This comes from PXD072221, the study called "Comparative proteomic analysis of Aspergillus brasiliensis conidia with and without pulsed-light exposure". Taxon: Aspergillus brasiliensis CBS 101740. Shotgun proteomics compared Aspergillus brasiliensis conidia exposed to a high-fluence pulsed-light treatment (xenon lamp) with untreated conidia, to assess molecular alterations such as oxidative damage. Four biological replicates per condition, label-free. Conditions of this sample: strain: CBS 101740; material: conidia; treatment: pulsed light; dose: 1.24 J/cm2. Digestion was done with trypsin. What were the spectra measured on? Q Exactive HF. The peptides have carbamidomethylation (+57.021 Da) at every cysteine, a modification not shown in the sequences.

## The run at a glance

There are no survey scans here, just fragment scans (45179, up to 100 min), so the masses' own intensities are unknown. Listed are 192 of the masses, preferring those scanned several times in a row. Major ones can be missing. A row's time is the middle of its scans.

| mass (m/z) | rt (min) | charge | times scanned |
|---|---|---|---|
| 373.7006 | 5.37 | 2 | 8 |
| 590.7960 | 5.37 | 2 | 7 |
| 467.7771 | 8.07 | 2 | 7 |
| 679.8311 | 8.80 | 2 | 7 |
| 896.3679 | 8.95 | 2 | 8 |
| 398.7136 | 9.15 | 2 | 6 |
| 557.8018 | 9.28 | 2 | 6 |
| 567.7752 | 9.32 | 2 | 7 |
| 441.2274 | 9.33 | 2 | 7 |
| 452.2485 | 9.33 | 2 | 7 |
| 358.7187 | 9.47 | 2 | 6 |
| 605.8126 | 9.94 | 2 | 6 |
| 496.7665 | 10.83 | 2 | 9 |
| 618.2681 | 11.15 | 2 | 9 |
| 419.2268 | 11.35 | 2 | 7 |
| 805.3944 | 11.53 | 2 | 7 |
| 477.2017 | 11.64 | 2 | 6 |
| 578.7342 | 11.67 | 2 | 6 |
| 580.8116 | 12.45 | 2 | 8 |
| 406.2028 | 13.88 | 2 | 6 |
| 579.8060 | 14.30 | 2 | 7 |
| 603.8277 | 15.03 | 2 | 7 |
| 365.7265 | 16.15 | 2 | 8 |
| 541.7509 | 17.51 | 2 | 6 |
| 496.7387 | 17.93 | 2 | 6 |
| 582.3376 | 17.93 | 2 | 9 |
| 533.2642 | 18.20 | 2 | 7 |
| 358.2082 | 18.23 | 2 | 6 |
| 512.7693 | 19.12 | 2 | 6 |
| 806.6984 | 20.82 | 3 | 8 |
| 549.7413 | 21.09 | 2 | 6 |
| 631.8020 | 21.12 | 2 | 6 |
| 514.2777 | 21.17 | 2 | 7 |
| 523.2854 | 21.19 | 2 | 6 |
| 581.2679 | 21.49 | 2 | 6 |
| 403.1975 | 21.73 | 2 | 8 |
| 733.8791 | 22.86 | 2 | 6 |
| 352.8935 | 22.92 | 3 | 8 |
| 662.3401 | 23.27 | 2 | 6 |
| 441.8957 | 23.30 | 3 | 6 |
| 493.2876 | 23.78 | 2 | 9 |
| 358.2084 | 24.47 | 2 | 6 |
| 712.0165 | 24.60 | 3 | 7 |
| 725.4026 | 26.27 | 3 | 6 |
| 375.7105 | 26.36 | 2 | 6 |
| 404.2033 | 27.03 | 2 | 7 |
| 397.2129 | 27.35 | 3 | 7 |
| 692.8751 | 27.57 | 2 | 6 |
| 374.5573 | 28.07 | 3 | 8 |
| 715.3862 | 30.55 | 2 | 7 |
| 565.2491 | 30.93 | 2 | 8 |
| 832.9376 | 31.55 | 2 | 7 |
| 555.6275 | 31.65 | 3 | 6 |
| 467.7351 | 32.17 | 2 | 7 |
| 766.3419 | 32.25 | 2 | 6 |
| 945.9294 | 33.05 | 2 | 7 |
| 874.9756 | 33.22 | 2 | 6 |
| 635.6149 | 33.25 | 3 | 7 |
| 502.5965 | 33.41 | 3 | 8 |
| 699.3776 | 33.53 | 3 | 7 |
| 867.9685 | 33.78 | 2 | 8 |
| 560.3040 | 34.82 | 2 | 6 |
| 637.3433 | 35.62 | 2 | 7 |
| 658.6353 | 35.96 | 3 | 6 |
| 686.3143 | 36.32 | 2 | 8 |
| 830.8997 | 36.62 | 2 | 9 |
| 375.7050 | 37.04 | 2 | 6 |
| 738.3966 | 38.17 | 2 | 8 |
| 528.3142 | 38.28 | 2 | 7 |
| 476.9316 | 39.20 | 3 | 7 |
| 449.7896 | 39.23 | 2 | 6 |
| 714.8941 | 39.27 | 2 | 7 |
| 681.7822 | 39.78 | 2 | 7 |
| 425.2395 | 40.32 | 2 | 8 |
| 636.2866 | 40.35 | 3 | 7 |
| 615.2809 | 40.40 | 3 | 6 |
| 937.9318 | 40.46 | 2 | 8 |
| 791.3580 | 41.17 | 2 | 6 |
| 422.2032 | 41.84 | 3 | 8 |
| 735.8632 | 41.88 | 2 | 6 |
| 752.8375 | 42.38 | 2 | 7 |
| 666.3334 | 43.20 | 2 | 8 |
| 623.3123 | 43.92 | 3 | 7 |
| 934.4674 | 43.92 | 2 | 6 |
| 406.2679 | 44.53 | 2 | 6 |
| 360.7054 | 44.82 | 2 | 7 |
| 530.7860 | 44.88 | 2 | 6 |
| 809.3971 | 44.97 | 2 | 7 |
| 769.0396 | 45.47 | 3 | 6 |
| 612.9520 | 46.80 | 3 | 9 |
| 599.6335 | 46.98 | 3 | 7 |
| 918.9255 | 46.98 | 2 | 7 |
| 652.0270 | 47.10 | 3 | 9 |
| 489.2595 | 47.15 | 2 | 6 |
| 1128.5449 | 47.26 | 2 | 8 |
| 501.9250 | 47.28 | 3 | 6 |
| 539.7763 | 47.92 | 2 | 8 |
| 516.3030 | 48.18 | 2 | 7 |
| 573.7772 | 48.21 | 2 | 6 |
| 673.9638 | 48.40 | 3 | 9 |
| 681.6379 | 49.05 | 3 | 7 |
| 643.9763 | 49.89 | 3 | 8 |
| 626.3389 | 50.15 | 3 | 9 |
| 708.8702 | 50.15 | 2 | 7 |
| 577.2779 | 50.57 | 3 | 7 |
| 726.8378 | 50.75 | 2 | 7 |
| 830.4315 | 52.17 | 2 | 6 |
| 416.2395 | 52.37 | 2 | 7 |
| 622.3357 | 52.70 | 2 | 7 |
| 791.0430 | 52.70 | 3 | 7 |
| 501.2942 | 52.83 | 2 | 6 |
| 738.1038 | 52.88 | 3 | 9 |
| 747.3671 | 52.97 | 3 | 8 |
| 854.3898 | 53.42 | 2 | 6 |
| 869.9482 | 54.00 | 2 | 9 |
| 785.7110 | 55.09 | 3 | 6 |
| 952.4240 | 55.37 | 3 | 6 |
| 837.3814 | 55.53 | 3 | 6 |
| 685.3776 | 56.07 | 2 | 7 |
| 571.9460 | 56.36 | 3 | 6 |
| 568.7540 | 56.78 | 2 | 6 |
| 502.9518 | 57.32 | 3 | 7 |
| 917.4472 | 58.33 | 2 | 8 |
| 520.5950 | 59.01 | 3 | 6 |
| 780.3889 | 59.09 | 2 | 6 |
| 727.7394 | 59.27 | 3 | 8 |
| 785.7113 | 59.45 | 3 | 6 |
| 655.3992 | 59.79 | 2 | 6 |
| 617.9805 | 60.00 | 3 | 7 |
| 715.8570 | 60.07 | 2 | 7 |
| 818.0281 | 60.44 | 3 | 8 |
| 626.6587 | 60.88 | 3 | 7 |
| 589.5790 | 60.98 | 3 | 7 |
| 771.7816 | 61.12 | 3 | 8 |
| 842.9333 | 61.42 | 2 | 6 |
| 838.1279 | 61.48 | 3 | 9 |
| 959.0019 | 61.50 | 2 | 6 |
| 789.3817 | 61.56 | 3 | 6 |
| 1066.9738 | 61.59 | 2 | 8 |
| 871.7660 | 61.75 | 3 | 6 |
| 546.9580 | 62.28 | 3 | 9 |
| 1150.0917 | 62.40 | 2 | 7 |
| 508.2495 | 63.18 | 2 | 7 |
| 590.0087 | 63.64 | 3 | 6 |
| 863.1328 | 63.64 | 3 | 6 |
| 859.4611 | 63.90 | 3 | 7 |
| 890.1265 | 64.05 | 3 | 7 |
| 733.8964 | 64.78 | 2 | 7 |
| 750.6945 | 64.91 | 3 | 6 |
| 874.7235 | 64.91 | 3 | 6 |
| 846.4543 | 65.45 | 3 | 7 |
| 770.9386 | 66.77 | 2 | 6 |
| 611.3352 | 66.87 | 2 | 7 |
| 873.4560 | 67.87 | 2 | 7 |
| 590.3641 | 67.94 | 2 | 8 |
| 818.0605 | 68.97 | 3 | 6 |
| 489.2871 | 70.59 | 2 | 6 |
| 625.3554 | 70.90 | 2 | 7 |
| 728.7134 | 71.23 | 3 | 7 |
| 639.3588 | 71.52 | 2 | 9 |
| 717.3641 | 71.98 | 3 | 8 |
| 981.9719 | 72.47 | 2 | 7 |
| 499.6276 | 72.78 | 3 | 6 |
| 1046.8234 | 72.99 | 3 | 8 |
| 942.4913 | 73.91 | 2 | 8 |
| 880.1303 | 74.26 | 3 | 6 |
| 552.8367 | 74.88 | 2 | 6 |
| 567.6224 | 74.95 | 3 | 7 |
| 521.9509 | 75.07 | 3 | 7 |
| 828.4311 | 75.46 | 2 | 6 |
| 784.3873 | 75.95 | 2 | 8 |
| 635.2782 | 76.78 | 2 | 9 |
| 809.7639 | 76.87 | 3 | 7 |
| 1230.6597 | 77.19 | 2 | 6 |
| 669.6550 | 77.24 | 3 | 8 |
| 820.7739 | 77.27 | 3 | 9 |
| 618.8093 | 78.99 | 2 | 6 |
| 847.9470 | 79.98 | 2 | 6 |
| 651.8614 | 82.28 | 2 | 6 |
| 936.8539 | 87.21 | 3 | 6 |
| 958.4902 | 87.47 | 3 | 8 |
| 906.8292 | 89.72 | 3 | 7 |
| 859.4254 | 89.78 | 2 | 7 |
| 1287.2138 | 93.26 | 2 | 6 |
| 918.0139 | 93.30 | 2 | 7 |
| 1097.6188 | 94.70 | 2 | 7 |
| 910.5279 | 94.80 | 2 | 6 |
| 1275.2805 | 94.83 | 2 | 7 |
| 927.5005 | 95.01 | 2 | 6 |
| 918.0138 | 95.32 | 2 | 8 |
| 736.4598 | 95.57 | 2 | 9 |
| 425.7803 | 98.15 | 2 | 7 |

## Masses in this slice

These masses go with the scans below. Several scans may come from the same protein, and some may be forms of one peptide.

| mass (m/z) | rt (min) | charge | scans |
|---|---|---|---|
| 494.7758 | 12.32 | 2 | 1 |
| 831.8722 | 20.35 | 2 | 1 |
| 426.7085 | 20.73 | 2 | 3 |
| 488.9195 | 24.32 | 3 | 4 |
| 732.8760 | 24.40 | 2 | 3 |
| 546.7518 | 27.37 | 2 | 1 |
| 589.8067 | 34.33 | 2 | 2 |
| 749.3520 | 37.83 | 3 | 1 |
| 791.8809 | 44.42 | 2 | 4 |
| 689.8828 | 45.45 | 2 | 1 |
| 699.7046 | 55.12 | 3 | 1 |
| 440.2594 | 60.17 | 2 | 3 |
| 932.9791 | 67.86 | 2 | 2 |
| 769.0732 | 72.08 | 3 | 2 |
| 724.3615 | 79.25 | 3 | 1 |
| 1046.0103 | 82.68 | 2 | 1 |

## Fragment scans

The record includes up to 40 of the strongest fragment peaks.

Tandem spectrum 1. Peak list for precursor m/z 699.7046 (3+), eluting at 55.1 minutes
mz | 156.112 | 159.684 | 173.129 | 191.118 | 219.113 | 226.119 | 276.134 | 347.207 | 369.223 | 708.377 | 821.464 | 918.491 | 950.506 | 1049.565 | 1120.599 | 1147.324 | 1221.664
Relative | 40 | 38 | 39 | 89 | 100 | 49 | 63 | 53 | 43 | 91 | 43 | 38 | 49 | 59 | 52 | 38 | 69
Peak annotations: a2 191.118 | b2 219.113 | b3 276.134 | y3 369.223 | y6 708.377 | y7 821.464 | y8 950.506 | y9 1049.565 | y10 1120.599 | y11 1221.664
Best hit: FAGVETTGLTAVELHTTPPR (90%)

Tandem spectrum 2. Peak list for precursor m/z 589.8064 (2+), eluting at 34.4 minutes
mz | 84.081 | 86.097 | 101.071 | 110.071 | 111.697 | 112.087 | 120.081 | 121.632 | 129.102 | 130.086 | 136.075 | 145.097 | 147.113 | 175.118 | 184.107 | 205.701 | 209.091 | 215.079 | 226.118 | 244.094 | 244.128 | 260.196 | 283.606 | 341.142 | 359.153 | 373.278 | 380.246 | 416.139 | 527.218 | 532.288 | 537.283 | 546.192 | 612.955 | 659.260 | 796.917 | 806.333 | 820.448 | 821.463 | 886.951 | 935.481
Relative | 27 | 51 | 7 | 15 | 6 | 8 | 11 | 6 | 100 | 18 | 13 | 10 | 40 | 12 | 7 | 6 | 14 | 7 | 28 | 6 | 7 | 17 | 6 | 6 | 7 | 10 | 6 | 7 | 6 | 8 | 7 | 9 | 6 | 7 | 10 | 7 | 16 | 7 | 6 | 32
Peak annotations: immonium K-NH3 84.081 | immonium L/I 86.097 | immonium F 120.081 | y1-H2O 129.102 | y1-NH3 130.086 | y1 147.113 | b2-H2O 226.118 | int. NE 244.094 | b2 244.128 | y2 260.196 | b3-H2O 341.142 | b3 359.153 | y3 373.278 | int. DGNE 416.139 | y9^2 532.288 | b6 659.260 | b7 806.333 | y7 820.448 | y8 935.481
Best hit: DKDGNEFLLK (99%)

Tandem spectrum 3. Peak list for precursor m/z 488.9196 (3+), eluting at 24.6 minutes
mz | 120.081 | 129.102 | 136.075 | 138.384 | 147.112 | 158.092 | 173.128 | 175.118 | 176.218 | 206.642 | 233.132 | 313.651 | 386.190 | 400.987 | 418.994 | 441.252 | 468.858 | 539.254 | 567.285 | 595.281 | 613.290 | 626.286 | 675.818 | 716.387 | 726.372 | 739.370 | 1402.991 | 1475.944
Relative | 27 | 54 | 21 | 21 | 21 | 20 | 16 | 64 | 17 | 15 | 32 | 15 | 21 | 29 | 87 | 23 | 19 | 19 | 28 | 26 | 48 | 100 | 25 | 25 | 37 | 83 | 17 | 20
Peak annotations: immonium Y 136.075 | y1-NH3 158.092 | y1 175.118 | y5^2 313.651 | y4 539.254 | y10-NH3^2 567.285 | b6-H2O 595.281 | b6 613.290 | y5 626.286 | b7 726.372 | y6 739.370
Best hit: KGEPNSIISSYNR (90%)

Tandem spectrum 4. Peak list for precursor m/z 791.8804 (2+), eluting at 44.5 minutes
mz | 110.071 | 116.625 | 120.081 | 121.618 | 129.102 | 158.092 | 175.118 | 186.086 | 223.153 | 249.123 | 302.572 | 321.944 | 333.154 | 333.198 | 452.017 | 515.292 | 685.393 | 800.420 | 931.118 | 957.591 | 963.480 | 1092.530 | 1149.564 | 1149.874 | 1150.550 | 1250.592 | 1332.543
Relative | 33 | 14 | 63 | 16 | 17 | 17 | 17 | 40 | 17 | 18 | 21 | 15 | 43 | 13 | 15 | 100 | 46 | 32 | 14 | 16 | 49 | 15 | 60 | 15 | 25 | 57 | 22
Peak annotations: immonium F 120.081 | a2 158.092 | y1 175.118 | b2 186.086 | int. FT 249.123 | b3 333.154 | y5 515.292 | y7 685.393 | y8 800.420 | y9 963.480 | y10 1092.530 | y12 1250.592
Best hit: NAFTGEYDAVPATAR (99%)

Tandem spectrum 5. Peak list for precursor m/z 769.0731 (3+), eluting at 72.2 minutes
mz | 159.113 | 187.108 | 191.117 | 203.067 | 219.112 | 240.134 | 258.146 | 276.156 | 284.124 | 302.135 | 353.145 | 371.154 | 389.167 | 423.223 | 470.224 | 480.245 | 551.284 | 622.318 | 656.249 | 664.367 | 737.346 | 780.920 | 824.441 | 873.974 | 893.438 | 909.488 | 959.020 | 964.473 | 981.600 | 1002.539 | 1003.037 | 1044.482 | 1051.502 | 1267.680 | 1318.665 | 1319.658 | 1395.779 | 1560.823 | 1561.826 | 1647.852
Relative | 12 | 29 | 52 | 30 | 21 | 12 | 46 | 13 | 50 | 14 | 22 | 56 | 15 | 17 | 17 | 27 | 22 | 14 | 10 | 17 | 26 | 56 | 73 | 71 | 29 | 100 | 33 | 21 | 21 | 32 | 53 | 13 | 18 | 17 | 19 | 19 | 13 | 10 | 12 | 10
Peak annotations: int. SV-CO 159.113 | int. SV 187.108 | b2 203.067 | y2-H2O 258.146 | y2 276.156 | b3-H2O 284.124 | b3 302.135 | b4-H2O 371.154 | b4 389.167 | y3 423.223 | b5-H2O 470.224 | y4 480.245 | y5 551.284 | y6 664.367 | y14^2 780.920 | y15^2 824.441 | y16^2 873.974 | y17^2 909.488 | y18^2 959.020 | y19^2 1002.539 | y19^2 M+1 1003.037 | y14 1560.823 | y14 M+1 1561.826 | y15 1647.852
Best hit: DSVSVAVSPSSDRLQILAGFEK (99%)

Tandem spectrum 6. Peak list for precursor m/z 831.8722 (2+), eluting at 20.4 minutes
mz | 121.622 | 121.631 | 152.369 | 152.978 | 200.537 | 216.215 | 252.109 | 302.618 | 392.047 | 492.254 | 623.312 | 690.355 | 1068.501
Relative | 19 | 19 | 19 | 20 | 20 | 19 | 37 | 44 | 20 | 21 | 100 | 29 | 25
Peak annotations: b2 252.109 | y5 623.312 | y10 1068.501
Best hit: HNEDVGTATDPSTYR (60%)

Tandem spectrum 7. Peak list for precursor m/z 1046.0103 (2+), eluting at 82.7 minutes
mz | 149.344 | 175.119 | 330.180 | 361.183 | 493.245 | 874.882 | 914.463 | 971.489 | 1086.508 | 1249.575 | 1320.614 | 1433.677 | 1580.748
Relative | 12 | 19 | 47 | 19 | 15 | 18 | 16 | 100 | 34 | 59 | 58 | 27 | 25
Peak annotations: y1 175.119 | b3-H2O 330.180 | y3 361.183 | b4-H2O 493.245 | y8 914.463 | y9 971.489 | y10 1086.508 | y11 1249.575 | y12 1320.614 | y13 1433.677 | y14 1580.748
Best hit: FSLYFLAYDGPQSLQGER (99%)

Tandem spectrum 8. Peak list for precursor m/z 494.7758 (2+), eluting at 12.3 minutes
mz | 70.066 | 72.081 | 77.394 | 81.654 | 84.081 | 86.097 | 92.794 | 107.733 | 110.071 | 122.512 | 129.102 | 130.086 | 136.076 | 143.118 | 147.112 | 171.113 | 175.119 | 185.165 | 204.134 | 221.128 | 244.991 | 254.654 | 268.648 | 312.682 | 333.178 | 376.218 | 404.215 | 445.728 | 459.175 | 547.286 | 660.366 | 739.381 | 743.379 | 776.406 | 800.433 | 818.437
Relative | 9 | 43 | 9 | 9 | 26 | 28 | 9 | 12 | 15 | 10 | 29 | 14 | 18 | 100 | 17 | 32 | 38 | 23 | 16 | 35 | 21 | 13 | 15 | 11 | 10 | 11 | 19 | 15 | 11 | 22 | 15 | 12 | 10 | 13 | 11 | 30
Peak annotations: immonium V 72.081 | immonium K-NH3 84.081 | immonium L/I 86.097 | y1-H2O 129.102 | y1-NH3 130.086 | a2 143.118 | y1 147.112 | b2 171.113 | y2 204.134 | y4 376.218 | y6 547.286 | y7 660.366 | y9-H2O 800.433 | y9 818.437
Best hit: AVGTLGNTAGK (99%)

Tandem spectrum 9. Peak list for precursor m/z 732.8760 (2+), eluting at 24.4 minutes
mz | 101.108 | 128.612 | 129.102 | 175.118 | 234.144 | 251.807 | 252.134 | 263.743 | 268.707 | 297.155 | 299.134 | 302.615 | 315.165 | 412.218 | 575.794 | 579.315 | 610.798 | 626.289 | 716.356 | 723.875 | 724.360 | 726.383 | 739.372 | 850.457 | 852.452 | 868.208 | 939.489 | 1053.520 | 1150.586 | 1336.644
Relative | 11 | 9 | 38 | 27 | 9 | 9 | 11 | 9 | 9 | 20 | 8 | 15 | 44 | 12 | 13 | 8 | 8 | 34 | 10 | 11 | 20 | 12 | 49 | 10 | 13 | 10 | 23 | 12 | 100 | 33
Same neutral mass as scan 3, at another charge and at about the same time. The peaks in common include that scan's b7, y1, y5 and y6.
Peak annotations: a1 101.108 | y1 175.118 | b3-H2O 297.155 | int. PNS 299.134 | b3 315.165 | b4 412.218 | y10^2 575.794 | y5 626.289 | precursor-H2O^2 723.875 | precursor-NH3^2 724.360 | b7 726.383 | y6 739.372 | y7 852.452 | y8 939.489 | y9 1053.520 | y10 1150.586 | y12 1336.644
Best hit: KGEPNSIISSYNR (99%)

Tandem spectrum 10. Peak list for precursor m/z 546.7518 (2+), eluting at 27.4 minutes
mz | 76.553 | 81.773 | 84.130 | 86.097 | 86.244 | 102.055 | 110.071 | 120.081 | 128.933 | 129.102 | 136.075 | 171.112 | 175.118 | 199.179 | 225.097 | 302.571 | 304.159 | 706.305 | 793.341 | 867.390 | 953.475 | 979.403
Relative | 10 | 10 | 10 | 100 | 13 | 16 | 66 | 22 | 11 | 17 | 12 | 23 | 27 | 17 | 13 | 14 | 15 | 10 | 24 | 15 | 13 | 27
Peak annotations: immonium L/I 86.097 | immonium E 102.055 | b2 171.112 | y1 175.118 | y2 304.159 | y5 706.305 | y6 793.341 | y8 979.403
Best hit: LGESSWEER (99%)

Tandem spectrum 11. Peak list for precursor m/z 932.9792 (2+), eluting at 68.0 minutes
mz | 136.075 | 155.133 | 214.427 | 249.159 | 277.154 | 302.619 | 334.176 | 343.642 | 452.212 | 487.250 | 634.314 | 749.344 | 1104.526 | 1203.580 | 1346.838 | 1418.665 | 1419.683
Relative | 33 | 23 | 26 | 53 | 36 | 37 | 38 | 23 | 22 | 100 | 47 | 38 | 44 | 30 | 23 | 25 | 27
Peak annotations: immonium Y 136.075 | a2 249.159 | b2 277.154 | b3 334.176 | y4 487.250 | y5 634.314 | y6 749.344 | y9 1104.526 | y10 1203.580 | y12 1418.665
Best hit: YLGLSQVNQIDFPENK (99%)

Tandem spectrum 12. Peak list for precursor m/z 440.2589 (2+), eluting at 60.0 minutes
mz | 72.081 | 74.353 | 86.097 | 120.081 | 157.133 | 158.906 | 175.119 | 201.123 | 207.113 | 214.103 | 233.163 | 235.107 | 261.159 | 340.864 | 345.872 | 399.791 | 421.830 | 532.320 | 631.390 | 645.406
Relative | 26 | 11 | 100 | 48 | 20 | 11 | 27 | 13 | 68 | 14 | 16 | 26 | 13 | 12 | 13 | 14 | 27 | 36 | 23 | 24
Peak annotations: -
Best hit: none found

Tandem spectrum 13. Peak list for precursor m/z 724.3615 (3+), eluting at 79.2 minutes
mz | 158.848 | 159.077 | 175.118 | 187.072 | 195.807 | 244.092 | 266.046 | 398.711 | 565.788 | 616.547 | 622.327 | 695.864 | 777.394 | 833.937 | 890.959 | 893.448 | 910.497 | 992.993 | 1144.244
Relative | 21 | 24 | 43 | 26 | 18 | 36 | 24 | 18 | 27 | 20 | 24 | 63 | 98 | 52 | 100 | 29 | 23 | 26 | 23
Peak annotations: a2 159.077 | y1 175.118 | b2 187.072 | b3 244.092 | y7-NH3^2 398.711 | y10^2 565.788 | y11^2 622.327 | y12^2 695.864 | y13^2 777.394 | y14^2 833.937 | y15^2 890.959 | y8-NH3 893.448 | y17^2 992.993
Best hit: DAGFNLYFLGYPAANPERR (99%)

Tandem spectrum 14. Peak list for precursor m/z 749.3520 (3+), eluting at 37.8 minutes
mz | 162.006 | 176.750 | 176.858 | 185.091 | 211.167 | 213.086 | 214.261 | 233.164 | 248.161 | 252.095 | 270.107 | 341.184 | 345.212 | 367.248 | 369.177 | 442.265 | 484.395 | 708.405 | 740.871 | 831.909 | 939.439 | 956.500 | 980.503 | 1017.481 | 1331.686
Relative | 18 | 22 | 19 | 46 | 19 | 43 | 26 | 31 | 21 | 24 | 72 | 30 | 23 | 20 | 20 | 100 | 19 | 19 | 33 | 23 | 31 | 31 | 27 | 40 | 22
Peak annotations: a2 185.091 | b2 213.086 | y2 248.161 | b3-H2O 252.095 | b3 270.107 | y6-H2O^2 341.184 | y3 345.212 | b4 369.177 | y4 442.265 | y17^2 939.439 | y8 956.500 | y19^2 1017.481 | y11 1331.686
Best hit: DPGVDTGEGSFEVEKEQPPTK (90%)

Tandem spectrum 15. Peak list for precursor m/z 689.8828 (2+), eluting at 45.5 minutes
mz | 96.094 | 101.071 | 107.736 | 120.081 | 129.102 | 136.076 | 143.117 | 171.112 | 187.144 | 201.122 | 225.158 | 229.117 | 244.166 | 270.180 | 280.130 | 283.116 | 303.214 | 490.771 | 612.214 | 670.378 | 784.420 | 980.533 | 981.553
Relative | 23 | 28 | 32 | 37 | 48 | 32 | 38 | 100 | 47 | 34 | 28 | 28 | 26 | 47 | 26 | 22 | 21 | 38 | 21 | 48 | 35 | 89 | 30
Peak annotations: y1-H2O 129.102 | a2 143.117 | b2 171.112 | int. VE-CO 201.122 | int. VE 229.117 | y2 244.166 | b3 270.180 | y9^2 490.771 | y6 670.378 | y7 784.420 | y9 980.533
Best hit: VAVEPVNPSELPK (99%)

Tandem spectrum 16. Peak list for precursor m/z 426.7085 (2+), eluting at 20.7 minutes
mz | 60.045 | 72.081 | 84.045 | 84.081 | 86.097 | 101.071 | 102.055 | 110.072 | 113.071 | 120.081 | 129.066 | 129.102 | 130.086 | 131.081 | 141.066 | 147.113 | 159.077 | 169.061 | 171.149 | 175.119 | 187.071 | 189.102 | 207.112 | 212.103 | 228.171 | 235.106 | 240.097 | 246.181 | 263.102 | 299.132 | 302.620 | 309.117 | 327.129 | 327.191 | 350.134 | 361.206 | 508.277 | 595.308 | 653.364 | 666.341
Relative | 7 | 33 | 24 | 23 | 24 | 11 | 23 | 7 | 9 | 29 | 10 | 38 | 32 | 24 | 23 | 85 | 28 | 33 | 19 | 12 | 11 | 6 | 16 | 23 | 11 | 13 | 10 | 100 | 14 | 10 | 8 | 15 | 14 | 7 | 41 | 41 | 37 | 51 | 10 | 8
Peak annotations: immonium S 60.045 | immonium V 72.081 | immonium E-H2O 84.045 | immonium K-NH3 84.081 | int. GA-CO 101.071 | a1 102.055 | immonium F 120.081 | int. GA 129.066 | y1-H2O 129.102 | y1-NH3 130.086 | y1 147.113 | a2 159.077 | b2-H2O 169.061 | b2 187.071 | int. SF-CO 207.112 | y2-H2O 228.171 | int. SF 235.106 | b3-H2O 240.097 | y2 246.181 | int. FD 263.102 | b4-H2O 327.129 | int. SFD 350.134 | y3 361.206 | y4 508.277 | y5 595.308 | y6 666.341
Best hit: EGASFDVK (99%)

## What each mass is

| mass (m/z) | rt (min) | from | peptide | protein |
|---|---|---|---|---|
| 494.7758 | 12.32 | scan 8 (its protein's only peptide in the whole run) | AVGTLGNTAGK | Uncharacterized protein (A0A1L9UDS5) (rests on one peptide) |
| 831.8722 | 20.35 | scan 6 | HNEDVGTATDPSTYR (uncertain) | Lactoylglutathione lyase (A0A1L9V154), if the peptide is right |
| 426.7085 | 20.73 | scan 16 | EGASFDVK | Aconitate hydratase, mitochondrial (A0A1L9UNG2) |
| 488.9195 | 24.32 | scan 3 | KGEPNSIISSYNR | Aconitate hydratase, mitochondrial (A0A1L9UNG2) |
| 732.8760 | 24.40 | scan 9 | KGEPNSIISSYNR | Aconitate hydratase, mitochondrial (A0A1L9UNG2) |
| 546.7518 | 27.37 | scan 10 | LGESSWEER | HhH-GPD domain-containing protein (A0A1L9UUG2) |
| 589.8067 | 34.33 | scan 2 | DKDGNEFLLK | Aconitate hydratase, mitochondrial (A0A1L9UNG2) |
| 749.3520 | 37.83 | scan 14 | DPGVDTGEGSFEVEKEQPPTK | HhH-GPD domain-containing protein (A0A1L9UUG2) |
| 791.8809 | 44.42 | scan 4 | NAFTGEYDAVPATAR | Aconitate hydratase, mitochondrial (A0A1L9UNG2) |
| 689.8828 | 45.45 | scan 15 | VAVEPVNPSELPK | 116 kDa U5 small nuclear ribonucleoprotein component (A0A1L9UIM7) |
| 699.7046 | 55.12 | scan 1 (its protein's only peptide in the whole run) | FAGVETTGLTAVELHTTPPR | DCG1-like protein (A0A1L9UPA2) (rests on one peptide) |
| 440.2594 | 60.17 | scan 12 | unassigned | - |
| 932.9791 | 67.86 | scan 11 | YLGLSQVNQIDFPENK | Lactoylglutathione lyase (A0A1L9V154) |
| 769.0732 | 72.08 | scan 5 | DSVSVAVSPSSDRLQILAGFEK | Aconitate hydratase, mitochondrial (A0A1L9UNG2) |
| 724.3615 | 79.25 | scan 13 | DAGFNLYFLGYPAANPERR | Lactoylglutathione lyase (A0A1L9V154) |
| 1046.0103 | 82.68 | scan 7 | FSLYFLAYDGPQSLQGER | Lactoylglutathione lyase (A0A1L9V154) |

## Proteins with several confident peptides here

- Scans 2, 3, 4, 5, 9 and 16: 5 peptides of Aconitate hydratase, mitochondrial (ASPBRDRAFT_40905, A0A1L9UNG2). These scans cover residues 443-455, 497-506, 533-554, 615-629 and 726-733 of its 760 residues.
- Scans 7, 11 and 13: 3 peptides of Lactoylglutathione lyase (ASPBRDRAFT_190969, A0A1L9V154). These scans cover residues 29-62 and 199-217 of its 318 residues. Scan 6 may belong here too.
- Scans 10 and 14: 2 peptides of HhH-GPD domain-containing protein (ASPBRDRAFT_28138, A0A1L9UUG2). These scans cover residues 26-46 and 196-204 of its 339 residues.